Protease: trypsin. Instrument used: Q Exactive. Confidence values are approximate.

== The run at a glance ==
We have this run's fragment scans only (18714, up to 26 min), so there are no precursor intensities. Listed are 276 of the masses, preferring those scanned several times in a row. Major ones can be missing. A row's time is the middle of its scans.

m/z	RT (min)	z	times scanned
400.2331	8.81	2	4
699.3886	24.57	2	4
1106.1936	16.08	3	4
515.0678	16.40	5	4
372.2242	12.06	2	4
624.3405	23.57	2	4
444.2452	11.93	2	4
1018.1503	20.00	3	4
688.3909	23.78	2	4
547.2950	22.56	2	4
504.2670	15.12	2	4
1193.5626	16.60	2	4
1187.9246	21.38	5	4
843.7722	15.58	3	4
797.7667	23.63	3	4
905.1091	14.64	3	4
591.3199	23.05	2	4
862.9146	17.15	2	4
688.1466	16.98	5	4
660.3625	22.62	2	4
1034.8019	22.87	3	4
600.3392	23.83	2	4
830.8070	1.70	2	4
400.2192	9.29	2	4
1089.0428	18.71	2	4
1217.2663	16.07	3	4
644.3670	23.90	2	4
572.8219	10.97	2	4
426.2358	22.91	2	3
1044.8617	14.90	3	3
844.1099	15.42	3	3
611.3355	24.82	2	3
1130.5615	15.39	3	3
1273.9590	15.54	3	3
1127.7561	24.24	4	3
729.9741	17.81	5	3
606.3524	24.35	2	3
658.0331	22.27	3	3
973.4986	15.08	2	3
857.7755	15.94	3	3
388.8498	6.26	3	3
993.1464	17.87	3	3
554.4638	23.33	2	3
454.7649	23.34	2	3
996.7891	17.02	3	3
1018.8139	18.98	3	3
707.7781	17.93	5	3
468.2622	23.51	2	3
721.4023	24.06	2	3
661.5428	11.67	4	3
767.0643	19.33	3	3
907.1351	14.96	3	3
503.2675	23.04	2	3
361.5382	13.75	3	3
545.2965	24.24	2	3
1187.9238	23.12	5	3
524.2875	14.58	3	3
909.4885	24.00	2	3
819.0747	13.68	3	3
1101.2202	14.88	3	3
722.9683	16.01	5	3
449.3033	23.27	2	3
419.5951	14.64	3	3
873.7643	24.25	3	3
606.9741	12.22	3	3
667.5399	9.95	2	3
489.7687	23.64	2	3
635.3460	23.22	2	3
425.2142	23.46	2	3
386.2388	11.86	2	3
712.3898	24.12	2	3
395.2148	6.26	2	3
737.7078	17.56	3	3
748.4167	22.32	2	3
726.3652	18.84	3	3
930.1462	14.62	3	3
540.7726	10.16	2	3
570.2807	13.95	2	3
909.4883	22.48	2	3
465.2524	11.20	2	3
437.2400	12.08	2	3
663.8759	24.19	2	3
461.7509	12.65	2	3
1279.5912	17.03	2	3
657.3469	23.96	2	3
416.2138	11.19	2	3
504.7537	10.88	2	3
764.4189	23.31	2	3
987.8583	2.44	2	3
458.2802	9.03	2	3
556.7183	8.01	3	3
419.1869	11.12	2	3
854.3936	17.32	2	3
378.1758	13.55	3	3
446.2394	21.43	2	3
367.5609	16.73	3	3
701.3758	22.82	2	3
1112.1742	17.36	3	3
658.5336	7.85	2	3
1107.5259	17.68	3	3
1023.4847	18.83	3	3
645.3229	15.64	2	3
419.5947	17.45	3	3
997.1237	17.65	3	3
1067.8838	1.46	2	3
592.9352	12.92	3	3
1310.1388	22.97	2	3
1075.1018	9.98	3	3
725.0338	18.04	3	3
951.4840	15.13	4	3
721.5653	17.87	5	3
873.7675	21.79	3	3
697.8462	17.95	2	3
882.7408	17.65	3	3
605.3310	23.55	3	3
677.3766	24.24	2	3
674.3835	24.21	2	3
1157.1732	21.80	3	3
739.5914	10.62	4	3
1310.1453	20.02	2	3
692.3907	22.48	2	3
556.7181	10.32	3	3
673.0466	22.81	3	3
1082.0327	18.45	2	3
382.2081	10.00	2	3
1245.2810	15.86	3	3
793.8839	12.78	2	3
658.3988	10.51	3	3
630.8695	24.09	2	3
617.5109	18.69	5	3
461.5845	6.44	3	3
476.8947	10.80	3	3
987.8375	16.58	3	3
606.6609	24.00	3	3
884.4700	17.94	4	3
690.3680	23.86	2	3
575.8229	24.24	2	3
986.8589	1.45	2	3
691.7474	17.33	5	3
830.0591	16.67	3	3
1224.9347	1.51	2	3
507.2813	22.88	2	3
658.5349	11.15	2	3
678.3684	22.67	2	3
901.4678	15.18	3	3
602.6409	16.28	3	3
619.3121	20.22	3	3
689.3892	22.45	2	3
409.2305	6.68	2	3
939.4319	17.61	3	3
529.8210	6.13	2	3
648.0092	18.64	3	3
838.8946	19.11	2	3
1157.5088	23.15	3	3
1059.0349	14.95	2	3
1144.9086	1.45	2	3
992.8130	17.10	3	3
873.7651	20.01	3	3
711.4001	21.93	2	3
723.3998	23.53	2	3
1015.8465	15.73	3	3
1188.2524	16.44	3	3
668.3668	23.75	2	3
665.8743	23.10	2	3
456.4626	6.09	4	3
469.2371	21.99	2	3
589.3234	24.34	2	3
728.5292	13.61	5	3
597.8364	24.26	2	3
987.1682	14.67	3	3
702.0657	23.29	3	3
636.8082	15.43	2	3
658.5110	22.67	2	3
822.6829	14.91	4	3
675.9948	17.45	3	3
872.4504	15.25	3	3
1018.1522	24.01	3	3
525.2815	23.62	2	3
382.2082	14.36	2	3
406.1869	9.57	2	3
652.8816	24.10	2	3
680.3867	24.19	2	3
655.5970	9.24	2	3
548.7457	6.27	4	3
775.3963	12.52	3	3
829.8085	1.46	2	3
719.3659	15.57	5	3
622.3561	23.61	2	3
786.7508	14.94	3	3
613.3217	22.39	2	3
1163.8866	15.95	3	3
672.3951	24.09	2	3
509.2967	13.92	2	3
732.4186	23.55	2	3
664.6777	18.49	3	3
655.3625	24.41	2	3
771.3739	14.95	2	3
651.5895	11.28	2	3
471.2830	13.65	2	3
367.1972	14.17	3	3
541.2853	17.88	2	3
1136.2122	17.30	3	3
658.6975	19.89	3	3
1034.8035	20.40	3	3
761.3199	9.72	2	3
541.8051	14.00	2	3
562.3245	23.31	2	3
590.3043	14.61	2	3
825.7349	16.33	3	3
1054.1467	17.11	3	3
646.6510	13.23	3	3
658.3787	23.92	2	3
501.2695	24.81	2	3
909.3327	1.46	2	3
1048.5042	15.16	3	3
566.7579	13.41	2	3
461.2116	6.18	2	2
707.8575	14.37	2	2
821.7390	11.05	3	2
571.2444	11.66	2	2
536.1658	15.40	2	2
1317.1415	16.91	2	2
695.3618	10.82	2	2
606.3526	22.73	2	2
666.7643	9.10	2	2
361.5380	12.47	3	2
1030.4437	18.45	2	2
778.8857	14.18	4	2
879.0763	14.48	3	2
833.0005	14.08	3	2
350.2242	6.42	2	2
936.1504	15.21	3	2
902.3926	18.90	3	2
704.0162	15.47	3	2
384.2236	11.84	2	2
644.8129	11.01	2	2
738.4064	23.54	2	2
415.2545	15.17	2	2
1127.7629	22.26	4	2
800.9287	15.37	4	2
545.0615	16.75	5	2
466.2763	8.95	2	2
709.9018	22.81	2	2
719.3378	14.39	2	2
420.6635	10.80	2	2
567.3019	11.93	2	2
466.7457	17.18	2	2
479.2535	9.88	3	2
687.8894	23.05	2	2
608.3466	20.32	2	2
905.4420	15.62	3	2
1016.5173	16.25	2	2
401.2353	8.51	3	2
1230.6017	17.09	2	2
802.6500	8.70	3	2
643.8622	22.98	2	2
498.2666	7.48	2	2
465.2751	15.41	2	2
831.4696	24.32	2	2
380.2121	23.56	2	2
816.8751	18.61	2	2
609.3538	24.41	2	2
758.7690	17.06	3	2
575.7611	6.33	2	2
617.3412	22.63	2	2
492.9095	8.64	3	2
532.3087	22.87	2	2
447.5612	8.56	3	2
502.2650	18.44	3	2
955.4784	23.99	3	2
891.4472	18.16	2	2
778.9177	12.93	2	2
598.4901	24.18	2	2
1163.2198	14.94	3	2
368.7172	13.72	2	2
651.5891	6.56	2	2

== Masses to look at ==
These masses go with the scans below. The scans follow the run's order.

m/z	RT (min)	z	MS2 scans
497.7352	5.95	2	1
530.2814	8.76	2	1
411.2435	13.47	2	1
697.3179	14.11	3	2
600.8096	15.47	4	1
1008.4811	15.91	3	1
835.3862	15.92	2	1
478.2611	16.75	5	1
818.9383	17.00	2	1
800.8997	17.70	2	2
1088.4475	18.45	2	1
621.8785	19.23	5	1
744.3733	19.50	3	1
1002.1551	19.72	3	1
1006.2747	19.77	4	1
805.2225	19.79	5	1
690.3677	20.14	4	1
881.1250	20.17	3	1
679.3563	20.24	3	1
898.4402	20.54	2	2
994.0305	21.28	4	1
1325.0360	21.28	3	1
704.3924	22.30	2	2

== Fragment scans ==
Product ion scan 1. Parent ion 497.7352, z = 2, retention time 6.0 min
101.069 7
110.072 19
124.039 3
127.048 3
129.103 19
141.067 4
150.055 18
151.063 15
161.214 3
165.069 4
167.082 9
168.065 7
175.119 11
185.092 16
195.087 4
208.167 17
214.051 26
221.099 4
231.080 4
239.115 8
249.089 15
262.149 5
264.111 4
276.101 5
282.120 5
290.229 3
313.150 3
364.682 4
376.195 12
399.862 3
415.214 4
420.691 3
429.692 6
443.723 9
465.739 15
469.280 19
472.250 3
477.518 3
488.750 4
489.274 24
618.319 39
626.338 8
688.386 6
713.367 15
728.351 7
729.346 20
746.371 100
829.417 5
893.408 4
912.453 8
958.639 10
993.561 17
Matched peaks: y1 (175.119), y2 (262.149), y3 (376.195), y4 (489.274), y5 (618.319), y6 (746.371), y7 (893.408), b2 (249.089), y4-NH3 (472.250), y6-H2O (728.351), y6-NH3 (729.346), y6-H2O 2+ (364.682), b2-CH4SO (185.092), b2-H2O (231.080), b3-CH4SO (313.150), a2 (221.099), internal M[Oxidation]Q (276.101), imm(Q) (101.069)
Possible identities:
* TM[Oxidation]QELNSR	99%

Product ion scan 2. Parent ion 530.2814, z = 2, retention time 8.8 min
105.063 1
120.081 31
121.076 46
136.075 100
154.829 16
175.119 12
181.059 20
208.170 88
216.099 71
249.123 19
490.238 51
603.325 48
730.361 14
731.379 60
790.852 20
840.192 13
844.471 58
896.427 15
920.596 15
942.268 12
Matched peaks: y1 (175.119), y4 (490.238), y5 (603.325), y6 (731.379), y7 (844.471), b2 (216.099)
Possible identities:
* SQLQISNNR	95%

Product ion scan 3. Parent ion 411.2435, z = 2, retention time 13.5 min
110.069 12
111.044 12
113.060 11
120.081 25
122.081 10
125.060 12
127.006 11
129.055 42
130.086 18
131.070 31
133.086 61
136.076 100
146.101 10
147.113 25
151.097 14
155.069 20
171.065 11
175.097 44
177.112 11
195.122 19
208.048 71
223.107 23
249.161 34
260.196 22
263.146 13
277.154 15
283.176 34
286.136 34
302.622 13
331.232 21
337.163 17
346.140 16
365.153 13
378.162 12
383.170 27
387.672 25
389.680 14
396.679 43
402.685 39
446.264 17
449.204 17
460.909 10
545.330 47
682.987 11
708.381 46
Matched peaks: y1 (147.113), y2 (260.196), y5 (545.330), y6 (708.381), b2 (277.154), b4 (449.204), y1-NH3 (130.086), a2 (249.161), imm(Y) (136.076)
Possible identities:
* LYDGLLK	95%

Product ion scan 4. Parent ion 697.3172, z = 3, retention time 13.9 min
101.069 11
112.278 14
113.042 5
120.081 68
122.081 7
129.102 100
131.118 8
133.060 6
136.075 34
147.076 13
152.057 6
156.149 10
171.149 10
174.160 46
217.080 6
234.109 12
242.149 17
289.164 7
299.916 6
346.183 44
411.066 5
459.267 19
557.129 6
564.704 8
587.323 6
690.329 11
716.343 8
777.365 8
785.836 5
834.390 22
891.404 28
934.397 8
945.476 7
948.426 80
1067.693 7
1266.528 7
Matched peaks: y3 (289.164), y4 (346.183), y5 (459.267), y6 (587.323), y7 (690.329), y8 (777.365), y9 (834.390), y10 (891.404), y11 (948.426), b2 (242.149), y18-NH3 2+ (785.836), imm(Q) (101.069), imm(F) (120.081), imm(Y) (136.075)
Possible identities:
* LQSSSASYGGGFGGGSCQLGGGR	90%

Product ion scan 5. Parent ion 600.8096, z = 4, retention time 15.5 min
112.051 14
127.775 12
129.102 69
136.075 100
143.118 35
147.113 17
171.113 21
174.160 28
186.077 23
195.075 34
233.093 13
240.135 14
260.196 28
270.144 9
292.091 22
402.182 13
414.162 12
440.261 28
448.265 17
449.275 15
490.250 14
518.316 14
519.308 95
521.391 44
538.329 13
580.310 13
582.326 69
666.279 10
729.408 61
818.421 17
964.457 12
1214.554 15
Matched peaks: y1 (147.113), y2 (260.196), y4 (490.250), y7 (818.421), b6 (538.329), b11 2+ (580.310), y1-H2O (129.102), y8-NH3 (964.457), internal PAA (240.135), imm(Y) (136.075)
Possible identities:
* KGPAAIQKN[Deamidated]YSPYYNTIDDLK	70%
* KGPAAIQ[Deamidated]KNYSPYYNTIDDLK	15%

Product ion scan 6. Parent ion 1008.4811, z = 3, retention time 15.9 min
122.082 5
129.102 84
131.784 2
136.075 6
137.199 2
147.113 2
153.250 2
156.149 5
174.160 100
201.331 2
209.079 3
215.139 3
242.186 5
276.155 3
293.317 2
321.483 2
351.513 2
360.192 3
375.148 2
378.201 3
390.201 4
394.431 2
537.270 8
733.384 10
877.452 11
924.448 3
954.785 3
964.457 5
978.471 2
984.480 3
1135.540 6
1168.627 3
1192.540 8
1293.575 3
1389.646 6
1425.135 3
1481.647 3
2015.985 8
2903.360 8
Matched peaks: y1 (147.113), y2 (276.155), y3 (390.201), y4 (537.270), y6 (733.384), y8 (877.452), y9 (964.457), y11 (1135.540), y12 (1192.540), b2 (215.139), b3 (378.201), y1-H2O (129.102), b3-H2O (360.192), imm(Y) (136.075)
Possible identities:
* ITYLKGEAM[Oxidation]QYDLSTTGGNSGSPVFNEK	90%

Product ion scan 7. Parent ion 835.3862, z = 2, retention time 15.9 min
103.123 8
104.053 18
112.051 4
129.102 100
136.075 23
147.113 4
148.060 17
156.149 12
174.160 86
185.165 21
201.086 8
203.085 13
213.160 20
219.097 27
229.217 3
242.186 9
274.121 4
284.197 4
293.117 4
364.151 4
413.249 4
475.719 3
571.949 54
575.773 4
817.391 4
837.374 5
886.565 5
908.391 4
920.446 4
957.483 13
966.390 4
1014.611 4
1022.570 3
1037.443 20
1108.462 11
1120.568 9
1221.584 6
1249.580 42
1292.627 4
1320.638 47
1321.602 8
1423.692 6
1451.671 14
Matched peaks: y1 (148.060), y2 (219.097), b2 (213.160), b3 (284.197), b8 (957.483), b10 (1249.580), b11 (1320.638), b12 (1451.671), y2-H2O (201.086), y9-H2O (1108.462), a2 (185.165), a11 (1292.627), internal AMA (274.121), internal YEA (364.151), imm(M) (104.053), imm(Y) (136.075)
Possible identities:
* VLAEMREQYEAMAE	99%

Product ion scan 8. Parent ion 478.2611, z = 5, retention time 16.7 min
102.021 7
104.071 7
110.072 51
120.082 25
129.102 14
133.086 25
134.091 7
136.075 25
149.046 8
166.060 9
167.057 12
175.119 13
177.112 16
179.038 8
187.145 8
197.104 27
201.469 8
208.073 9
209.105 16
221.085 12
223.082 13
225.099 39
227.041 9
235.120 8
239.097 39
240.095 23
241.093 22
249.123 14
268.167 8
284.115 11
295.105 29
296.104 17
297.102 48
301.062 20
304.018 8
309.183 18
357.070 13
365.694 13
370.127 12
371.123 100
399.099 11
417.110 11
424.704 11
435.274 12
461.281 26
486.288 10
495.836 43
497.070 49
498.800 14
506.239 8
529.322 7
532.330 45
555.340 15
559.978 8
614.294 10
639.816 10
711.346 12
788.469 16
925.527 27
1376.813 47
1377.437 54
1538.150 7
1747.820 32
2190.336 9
Matched peaks: y1 (175.119), y3 (435.274), y4 (532.330), y6 (788.469), y7 (925.527), y7 3+ (309.183), y8 2+ (498.800), y9 2+ (555.340), y12 (1376.813), b2 (225.099), b5 (614.294), b6 (711.346), b7 2+ (424.704), b8 2+ (506.239), b11 2+ (639.816), a2 (197.104), internal PGL (268.167), imm(H) (110.072), imm(F) (120.082), imm(Y) (136.075)
Possible identities:
* SHFELPHYPGLLAHQKPFIR	99%

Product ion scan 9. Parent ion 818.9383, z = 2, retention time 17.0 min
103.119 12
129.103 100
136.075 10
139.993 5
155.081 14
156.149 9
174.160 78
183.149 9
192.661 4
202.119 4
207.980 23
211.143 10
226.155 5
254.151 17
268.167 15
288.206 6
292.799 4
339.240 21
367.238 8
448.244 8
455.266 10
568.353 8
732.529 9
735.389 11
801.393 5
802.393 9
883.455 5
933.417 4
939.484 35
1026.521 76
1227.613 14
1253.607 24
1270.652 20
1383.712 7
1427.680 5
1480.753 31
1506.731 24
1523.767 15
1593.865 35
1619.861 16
Matched peaks: y4 (448.244), y7 (735.389), y9 (939.484), y10 (1026.521), b2 (211.143), b3 (268.167), b4 (367.238), a2 (183.149), a4 (339.240), internal PGV (254.151)
Possible identities:
* LPGVSRSGFSSISVSR via the M+1 peak	75%

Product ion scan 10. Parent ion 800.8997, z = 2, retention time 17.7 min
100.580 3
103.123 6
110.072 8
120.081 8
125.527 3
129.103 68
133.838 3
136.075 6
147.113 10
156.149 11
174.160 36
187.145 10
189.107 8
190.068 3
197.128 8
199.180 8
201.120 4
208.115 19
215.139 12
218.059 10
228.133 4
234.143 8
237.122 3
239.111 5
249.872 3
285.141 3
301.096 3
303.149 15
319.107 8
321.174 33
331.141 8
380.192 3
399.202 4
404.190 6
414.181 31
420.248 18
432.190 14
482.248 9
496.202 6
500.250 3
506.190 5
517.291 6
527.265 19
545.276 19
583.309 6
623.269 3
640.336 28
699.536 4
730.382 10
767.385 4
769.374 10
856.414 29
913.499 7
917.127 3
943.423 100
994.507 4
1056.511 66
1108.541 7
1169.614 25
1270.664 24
Matched peaks: y1 (147.113), y2 (234.143), y3 (321.174), y4 (420.248), y5 (583.309), y6 (640.336), y7 (769.374), y8 (856.414), y9 (943.423), y10 (1056.511), y11 (1169.614), y12 (1270.664), b3 (218.059), b4 (331.141), b5 (432.190), b6 (545.276), y1-H2O (129.103), b5-H2O (414.181), b6-H2O (527.265), a3 (190.068), a4 (303.149), internal IT-CO (187.145), internal IT-H2O (197.128), internal IT (215.139), imm(Y) (136.075)
Possible identities:
* GGCITLISSEGYVSSK	90%

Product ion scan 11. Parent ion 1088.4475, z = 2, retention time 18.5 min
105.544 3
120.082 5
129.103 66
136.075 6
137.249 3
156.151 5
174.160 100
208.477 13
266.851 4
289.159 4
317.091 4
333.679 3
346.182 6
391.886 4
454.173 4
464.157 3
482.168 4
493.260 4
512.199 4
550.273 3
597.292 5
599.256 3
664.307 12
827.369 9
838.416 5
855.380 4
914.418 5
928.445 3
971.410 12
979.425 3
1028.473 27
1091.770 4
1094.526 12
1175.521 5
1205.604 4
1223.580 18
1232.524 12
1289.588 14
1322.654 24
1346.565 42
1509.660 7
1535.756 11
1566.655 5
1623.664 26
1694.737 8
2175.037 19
Matched peaks: y3 (289.159), y4 (346.182), y5 (493.260), y6 (550.273), y8 (664.307), y9 (827.369), y10 (914.418), y12 (1028.473), y13 (1175.521), y14 (1232.524), y15 (1289.588), y16 (1346.565), y17 (1509.660), y18 (1566.655), y19 (1623.664), y20 (1694.737), b5 (482.168), b4-H2O (317.091), b5-H2O (464.157), a5 (454.173), imm(F) (120.082), imm(Y) (136.075)
Possible identities:
* SSCGFAGGYGGGFGGSYGGGFGGGR	90%

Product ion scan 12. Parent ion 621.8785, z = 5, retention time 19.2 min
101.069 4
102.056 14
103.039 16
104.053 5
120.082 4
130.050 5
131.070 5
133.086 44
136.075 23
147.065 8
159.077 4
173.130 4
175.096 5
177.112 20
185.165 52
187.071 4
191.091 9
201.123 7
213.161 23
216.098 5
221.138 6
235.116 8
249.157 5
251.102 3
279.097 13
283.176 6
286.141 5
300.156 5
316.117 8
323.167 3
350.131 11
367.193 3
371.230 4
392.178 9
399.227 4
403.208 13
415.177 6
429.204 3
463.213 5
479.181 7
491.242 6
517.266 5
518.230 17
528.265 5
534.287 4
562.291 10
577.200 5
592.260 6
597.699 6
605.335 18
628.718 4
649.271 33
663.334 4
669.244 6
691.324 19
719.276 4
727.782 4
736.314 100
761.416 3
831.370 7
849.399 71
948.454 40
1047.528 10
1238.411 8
Matched peaks: y3 (403.208), y4 (518.230), y5 (649.271), y6 (736.314), y7 (849.399), y8 (948.454), y9 (1047.528), y4-NH3 2+ (251.102), y6-NH3 (719.276), y7-H2O (831.370), internal AS (159.077), internal LS-CO (173.130), internal VL-CO (185.165), internal LS (201.123), internal VL (213.161), internal QS (216.098), imm(E) (102.056), imm(M) (104.053), imm(Y) (136.075)
Possible identities:
* TLYEM[Oxidation]ELSQ[Deamidated]MQSHASDTSVVLSMDNNR via the M+2 peak	25%
* TLYEM[Oxidation]ELSQMQ[Deamidated]SHASDTSVVLSMDNNR via the M+2 peak	25%
* TLYEMELSQM[Oxidation]QSHASDTSVVLSMDNNR via the M+3 peak	20%
* TLYEM[Oxidation]ELSQMQSHASDTSVVLSMDNNR via the M+3 peak	15%

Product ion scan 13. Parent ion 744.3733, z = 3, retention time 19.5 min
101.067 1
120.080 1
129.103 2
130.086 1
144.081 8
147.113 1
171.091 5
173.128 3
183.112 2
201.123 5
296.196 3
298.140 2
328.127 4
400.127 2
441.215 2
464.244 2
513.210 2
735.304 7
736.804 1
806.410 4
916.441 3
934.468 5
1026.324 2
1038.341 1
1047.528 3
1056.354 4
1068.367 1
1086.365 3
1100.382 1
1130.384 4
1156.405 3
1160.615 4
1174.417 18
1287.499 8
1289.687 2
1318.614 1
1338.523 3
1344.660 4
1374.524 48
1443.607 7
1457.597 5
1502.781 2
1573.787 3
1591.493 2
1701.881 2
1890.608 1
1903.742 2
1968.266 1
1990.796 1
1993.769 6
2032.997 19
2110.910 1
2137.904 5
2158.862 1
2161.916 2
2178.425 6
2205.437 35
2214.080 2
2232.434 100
Matched peaks: y1 (147.113), y14 (1502.781), y15 (1573.787), y16 (1701.881), y1-H2O (129.103), y1-NH3 (130.086), b4-NH3 (400.127), b5-NH3 (513.210)
Possible identities:
* QCANLQAAIADAEQRGEMALK	60%

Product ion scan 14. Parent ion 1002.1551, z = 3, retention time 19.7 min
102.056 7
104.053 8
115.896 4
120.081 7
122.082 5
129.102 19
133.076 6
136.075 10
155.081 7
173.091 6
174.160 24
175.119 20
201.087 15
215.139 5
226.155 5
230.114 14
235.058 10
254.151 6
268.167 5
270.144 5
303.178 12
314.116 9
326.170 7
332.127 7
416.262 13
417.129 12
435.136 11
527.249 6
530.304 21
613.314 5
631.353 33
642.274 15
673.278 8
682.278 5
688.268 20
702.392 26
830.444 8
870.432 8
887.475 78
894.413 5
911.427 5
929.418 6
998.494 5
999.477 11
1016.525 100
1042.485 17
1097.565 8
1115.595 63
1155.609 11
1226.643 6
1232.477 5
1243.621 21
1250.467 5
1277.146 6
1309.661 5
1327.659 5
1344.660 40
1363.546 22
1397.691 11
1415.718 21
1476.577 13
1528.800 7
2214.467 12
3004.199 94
Matched peaks: y1 (175.119), y2 (303.178), y3 (416.262), y4 (530.304), y5 (631.353), y6 (702.392), y7 (830.444), y8 (887.475), y9 (1016.525), y10 (1115.595), y11 (1243.621), y12 (1344.660), y13 (1415.718), y14 (1528.800), b2 (201.087), b3 (332.127), b4 (435.136), b7 (688.268), b13 (1250.467), b14 (1363.546), y8-NH3 (870.432), y9-H2O (998.494), y9-NH3 (999.477), y10-H2O (1097.565), y11-H2O 2+ (613.314), y12-NH3 (1327.659), y13-H2O (1397.691), y25-NH3 2+ (1277.146), b3-H2O (314.116), b4-H2O (417.129), b13-H2O (1232.477), a1 (102.056), a2 (173.091), internal PG (155.081), internal TQ (230.114), internal MC (235.058), internal PGV (254.151), internal PGVSGE (527.249), imm(M) (104.053)
Possible identities:
* EAMCPGVSGEDSSLLLATQVEGQATNLQR	90%

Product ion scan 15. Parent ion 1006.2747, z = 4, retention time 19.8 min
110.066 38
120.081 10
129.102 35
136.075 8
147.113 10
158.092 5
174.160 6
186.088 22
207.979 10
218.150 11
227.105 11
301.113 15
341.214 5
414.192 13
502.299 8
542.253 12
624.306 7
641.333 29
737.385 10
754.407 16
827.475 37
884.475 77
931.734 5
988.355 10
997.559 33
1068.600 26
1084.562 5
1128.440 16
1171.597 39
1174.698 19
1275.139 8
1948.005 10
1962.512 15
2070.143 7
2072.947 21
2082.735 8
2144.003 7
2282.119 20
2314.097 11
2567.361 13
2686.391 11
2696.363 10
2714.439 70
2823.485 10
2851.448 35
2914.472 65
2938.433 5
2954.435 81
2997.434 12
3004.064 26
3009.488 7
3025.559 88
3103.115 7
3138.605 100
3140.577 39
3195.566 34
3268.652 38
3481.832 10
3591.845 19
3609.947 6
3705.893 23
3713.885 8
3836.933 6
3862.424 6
Matched peaks: y1 (147.113), y2 (218.150), y5 (502.299), y8 (827.475), y9 (884.475), y10 (997.559), y11 (1068.600), y12 (1171.597), y27 (2914.472), y29 (3140.577), y30 (3268.652), y35 (3836.933), b2 (186.088), b3 (301.113), b4 (414.192), b5 (542.253), b6 (641.333), b7 (754.407), b23 (2567.361), b24 (2714.439), b25 (2851.448), b26 (2954.435), b27 (3025.559), b28 (3138.605), b29 (3195.566), b33 (3591.845), b34 (3705.893), y1-H2O (129.102), b6-NH3 (624.306), b7-NH3 (737.385), b24-H2O (2696.363), a2 (158.092), a24 (2686.391), imm(F) (120.081), imm(Y) (136.075)
Possible identities:
* NADLQVLKPEPELVYEDLRGSVTFHCALGPEVANVAK	90%

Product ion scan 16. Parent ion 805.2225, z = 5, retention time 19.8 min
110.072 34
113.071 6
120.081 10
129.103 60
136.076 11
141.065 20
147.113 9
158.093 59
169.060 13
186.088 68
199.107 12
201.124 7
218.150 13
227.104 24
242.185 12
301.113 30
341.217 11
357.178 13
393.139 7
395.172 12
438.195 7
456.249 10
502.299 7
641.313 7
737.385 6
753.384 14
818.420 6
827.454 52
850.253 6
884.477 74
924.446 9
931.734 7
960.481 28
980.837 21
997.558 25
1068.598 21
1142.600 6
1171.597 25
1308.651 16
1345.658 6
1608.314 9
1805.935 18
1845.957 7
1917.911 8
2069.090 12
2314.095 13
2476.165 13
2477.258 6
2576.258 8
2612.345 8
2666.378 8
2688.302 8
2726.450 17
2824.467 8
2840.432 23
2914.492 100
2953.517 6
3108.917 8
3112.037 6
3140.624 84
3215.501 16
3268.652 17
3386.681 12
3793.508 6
Same neutral mass as scan 15, at another charge and at about the same time. The peaks in common include that scan's y5, y9, y10, y11, y12, y27, y29 and y30.
Matched peaks: y1 (147.113), y2 (218.150), y5 (502.299), y8 (827.454), y9 (884.477), y10 (997.558), y11 (1068.598), y12 (1171.597), y13 (1308.651), y20 (2069.090), y27 (2914.492), y29 (3140.624), y30 (3268.652), b2 (186.088), b3 (301.113), b6 (641.313), y1-H2O (129.103), y2-NH3 (201.124), b2-NH3 (169.060), b7-NH3 (737.385), a2 (158.093), internal LK (242.185), internal LQV (341.217), internal DLQ (357.178), imm(H) (110.072), imm(F) (120.081), imm(Y) (136.076)
Possible identities:
* NADLQVLKPEPELVYEDLRGSVTFHCALGPEVANVAK	90%

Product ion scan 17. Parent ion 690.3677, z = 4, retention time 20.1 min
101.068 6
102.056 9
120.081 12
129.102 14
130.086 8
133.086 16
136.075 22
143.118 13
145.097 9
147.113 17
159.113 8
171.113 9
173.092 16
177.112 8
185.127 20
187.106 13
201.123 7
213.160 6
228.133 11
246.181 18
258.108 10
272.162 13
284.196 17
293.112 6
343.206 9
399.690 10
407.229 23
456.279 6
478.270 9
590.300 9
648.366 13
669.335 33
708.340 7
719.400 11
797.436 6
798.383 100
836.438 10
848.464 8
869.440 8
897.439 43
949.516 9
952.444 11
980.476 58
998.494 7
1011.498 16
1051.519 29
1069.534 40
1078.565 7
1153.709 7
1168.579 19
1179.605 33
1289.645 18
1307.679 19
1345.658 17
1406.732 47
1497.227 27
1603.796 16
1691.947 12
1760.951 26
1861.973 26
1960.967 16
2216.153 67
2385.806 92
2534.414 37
Matched peaks: y1 (147.113), y2 (246.181), y6 (708.340), y7 (836.438), y8 (949.516), y9 (1078.565), y10 (1179.605), y10 2+ (590.300), y11 (1307.679), y12 (1406.732), y16 (1760.951), b2 (187.106), b3 (343.206), b6 (669.335), b7 (798.383), b7 2+ (399.690), b8 (897.439), b9 (998.494), b10 (1069.534), b11 (1168.579), y1-H2O (129.102), y1-NH3 (130.086), y11-H2O (1289.645), b9-H2O (980.476), b10-H2O (1051.519), a2 (159.113), a8 (869.440), internal AV-CO (143.118), internal TA-CO (145.097), internal AV (171.113), internal TA (173.092), internal LA (185.127), internal VT (201.123), internal VL (213.160), internal VQ (228.133), internal VTA (272.162), internal AVL (284.196), imm(E) (102.056)
Possible identities:
* SVRPNDEVTAVLAVQTELKECMVVK	90%

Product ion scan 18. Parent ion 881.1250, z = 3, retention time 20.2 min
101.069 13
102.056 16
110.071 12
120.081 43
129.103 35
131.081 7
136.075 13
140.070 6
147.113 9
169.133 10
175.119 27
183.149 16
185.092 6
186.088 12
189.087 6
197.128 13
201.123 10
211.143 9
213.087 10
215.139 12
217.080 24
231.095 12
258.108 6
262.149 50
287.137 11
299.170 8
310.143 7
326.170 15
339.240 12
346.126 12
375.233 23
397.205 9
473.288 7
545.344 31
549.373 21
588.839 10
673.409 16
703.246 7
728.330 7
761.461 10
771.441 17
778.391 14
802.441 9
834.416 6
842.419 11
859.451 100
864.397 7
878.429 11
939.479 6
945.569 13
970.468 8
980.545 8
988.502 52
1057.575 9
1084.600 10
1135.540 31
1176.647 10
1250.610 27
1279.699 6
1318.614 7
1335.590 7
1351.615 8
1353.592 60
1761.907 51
Matched peaks: y1 (175.119), y2 (262.149), y3 (375.233), y5 (545.344), y6 (673.409), y7 (802.441), y8 (859.451), y9 (988.502), y11 (1250.610), y12 (1353.592), b2 (231.095), y12-H2O (1335.590), b2-H2O (213.087), b3-H2O (310.143), b7-H2O (761.461), a1 (102.056), internal PV-CO (169.133), internal PL-CO (183.149), internal QG (186.088), internal PV (197.128), internal IS (201.123), internal PL (211.143), internal EQ (258.108), internal QGL (299.170), internal PVE (326.170), internal PLK (339.240), internal PVEA (397.205), internal PLKPI (549.373), imm(Q) (101.069), imm(F) (120.081)
Possible identities:
* ETPLKPIPVEALCDFEGEQGLISR	90%

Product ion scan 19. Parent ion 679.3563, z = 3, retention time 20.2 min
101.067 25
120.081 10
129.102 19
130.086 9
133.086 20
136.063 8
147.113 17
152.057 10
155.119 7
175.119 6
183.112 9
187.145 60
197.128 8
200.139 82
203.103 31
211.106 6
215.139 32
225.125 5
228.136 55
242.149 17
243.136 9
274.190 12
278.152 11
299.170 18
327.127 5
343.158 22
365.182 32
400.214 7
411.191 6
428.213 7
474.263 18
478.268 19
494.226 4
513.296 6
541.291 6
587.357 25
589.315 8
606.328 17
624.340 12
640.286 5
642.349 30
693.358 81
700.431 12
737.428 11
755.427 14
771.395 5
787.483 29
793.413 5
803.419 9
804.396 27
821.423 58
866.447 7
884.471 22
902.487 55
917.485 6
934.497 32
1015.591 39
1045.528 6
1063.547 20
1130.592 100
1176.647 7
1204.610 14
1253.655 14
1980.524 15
Matched peaks: y1 (147.113), y3 (365.182), y4 (478.268), y5 (606.328), y6 (693.358), y7 (821.423), y8 (934.497), y9 (1063.547), y10 (1176.647), y1-H2O (129.102), y1-NH3 (130.086), y7-H2O (803.419), y7-NH3 (804.396), y8-NH3 (917.485), y9-H2O (1045.528), b4-H2O 2+ (243.136), b13-NH3 2+ (771.395), imm(F) (120.081)
Possible identities:
* RAFQN[Deamidated]LEIELQSQLAM[Oxidation]K	65%
* RAFQ[Deamidated]NLEIELQSQLAM[Oxidation]K	15%
* RAFQNLEIELQSQLAM[Oxidation]K via the M+1 peak	5%
Deamidation and a 13C precursor both add about 1 Da.

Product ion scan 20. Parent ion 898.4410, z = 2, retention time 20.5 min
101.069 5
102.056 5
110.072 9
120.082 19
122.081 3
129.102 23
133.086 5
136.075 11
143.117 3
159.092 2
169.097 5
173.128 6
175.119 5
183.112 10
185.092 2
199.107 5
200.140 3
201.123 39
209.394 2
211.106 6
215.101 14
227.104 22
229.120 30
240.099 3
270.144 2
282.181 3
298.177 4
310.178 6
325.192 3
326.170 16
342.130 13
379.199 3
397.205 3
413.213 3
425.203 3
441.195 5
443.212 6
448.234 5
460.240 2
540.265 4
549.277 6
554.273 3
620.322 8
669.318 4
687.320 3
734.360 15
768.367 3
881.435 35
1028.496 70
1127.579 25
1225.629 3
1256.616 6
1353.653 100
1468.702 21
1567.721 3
Matched peaks: y1 (175.119), y4 (448.234), y5 (549.277), y6 (620.322), y7 (734.360), y8 (881.435), y9 (1028.496), y10 (1127.579), y11 (1256.616), y12 (1353.653), y13 (1468.702), b2 (229.120), b4 (443.212), b5 (540.265), b6 (669.318), b7 (768.367), b2-H2O (211.106), b3-H2O (310.178), b4-H2O (425.203), a1 (102.056), a2 (201.123), internal PE-CO (199.107), internal VD (215.101), internal PE (227.104), internal PEV (326.170), internal DPE (342.130), internal VDPE (441.195), imm(F) (120.082)
Possible identities:
* EVVDPEVFFNATGCLR	90%

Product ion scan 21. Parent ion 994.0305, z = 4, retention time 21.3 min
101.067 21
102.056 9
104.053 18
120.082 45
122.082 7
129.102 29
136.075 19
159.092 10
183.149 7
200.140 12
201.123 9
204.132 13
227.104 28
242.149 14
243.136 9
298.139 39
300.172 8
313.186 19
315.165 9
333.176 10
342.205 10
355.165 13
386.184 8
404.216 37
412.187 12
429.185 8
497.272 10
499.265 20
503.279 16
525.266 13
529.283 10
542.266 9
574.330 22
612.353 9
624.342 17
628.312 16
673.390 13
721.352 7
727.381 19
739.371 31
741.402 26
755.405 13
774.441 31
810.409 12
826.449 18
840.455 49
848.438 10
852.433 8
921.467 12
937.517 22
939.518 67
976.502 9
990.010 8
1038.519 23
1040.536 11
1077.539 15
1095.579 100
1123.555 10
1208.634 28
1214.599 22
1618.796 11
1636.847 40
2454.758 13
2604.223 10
Matched peaks: y2 (204.132), y3 (333.176), y4 (404.216), y5 (503.279), y6 (574.330), y7 (673.390), y8 (774.441), y9 (937.517), y11 (1095.579), y12 (1208.634), y16 (1636.847), b3 (313.186), b4 (499.265), b5 (612.353), b6 (741.402), b7 (840.455), b8 (939.518), y1-H2O (129.102), y3-H2O (315.165), y5-H2O 2+ (243.136), y11-H2O (1077.539), y16-H2O (1618.796), y16-NH3 2+ (810.409), internal LS (201.123), internal PE (227.104), internal QL (242.149), internal APE (298.139), internal WL (300.172), internal LEV (342.205), internal PEQ (355.165), internal AQW (386.184), internal PEQG (412.187), internal PEAM (429.185), internal PEQGI (525.266), internal PEAML (542.266), imm(E) (102.056), imm(M) (104.053), imm(F) (120.082), imm(Y) (136.075), imm(W) (159.092)
Possible identities:
* IAQWLEVVPEQGIVDLSFQLAPEAMLGTYTVAVAEGK	90%

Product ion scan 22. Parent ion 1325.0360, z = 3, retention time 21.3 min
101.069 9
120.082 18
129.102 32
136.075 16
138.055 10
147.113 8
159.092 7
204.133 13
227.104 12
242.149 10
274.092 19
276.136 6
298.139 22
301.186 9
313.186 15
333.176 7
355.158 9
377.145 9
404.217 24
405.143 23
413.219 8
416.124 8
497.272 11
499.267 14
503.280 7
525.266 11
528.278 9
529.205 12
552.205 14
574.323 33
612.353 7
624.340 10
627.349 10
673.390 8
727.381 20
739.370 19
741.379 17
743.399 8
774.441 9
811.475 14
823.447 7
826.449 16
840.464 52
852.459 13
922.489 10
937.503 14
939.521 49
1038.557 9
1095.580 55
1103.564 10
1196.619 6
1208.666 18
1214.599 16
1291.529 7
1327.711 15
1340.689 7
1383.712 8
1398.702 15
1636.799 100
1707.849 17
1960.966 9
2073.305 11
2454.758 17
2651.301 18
Same neutral mass as scan 21, at another charge and at about the same time. Shared peaks include scan 21's y3, y4, y5, y6, y7, y8, y9 and y11.
Matched peaks: y1 (147.113), y2 (204.133), y3 (333.176), y4 (404.217), y5 (503.280), y6 (574.323), y7 (673.390), y8 (774.441), y9 (937.503), y10 (1038.557), y11 (1095.580), y12 (1208.666), y16 (1636.799), y17 (1707.849), y26 2+ (1340.689), b3 (313.186), b4 (499.267), b5 (612.353), b6 (741.379), b7 (840.464), b8 (939.521), y1-H2O (129.102), b7-NH3 (823.447), b8-NH3 (922.489), internal PE (227.104), internal QL (242.149), internal FQ (276.136), internal APE (298.139), internal PEQGI (525.266), internal PEQGIV (624.340), imm(F) (120.082), imm(Y) (136.075), imm(W) (159.092)
Possible identities:
* IAQWLEVVPEQGIVDLSFQLAPEAMLGTYTVAVAEGK	99%

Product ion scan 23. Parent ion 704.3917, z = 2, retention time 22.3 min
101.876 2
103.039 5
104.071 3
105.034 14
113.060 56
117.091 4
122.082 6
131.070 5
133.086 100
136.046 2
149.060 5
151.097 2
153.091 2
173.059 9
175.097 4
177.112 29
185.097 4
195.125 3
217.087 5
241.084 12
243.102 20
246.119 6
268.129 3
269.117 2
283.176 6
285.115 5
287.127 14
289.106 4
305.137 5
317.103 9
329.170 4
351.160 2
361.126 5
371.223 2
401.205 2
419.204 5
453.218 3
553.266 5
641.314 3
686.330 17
Matched peaks: none
Possible identities: no peptide assigned

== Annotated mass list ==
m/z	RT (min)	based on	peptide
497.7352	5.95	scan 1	TM[Oxidation]QELNSR
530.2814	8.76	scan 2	SQLQISNNR
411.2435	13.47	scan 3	LYDGLLK
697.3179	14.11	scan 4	LQSSSASYGGGFGGGSCQLGGGR
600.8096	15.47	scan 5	KGPAAIQKN[Deamidated]YSPYYNTIDDLK (uncertain)
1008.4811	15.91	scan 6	ITYLKGEAM[Oxidation]QYDLSTTGGNSGSPVFNEK
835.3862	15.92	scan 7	VLAEMREQYEAMAE
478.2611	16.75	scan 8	SHFELPHYPGLLAHQKPFIR
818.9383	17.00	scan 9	LPGVSRSGFSSISVSR via the M+1 peak (uncertain)
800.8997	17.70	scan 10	GGCITLISSEGYVSSK
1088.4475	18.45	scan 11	SSCGFAGGYGGGFGGSYGGGFGGGR
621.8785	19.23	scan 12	TLYEM[Oxidation]ELSQ[Deamidated]MQSHASDTSVVLSMDNNR via the M+2 peak (modification uncertain)
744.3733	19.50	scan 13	QCANLQAAIADAEQRGEMALK (uncertain)
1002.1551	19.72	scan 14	EAMCPGVSGEDSSLLLATQVEGQATNLQR
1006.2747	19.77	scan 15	NADLQVLKPEPELVYEDLRGSVTFHCALGPEVANVAK
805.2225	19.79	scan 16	NADLQVLKPEPELVYEDLRGSVTFHCALGPEVANVAK
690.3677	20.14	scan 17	SVRPNDEVTAVLAVQTELKECMVVK
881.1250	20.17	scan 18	ETPLKPIPVEALCDFEGEQGLISR
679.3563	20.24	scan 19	RAFQN[Deamidated]LEIELQSQLAM[Oxidation]K (uncertain)
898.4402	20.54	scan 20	EVVDPEVFFNATGCLR
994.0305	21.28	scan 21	IAQWLEVVPEQGIVDLSFQLAPEAMLGTYTVAVAEGK
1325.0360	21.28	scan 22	IAQWLEVVPEQGIVDLSFQLAPEAMLGTYTVAVAEGK
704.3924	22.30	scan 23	not assigned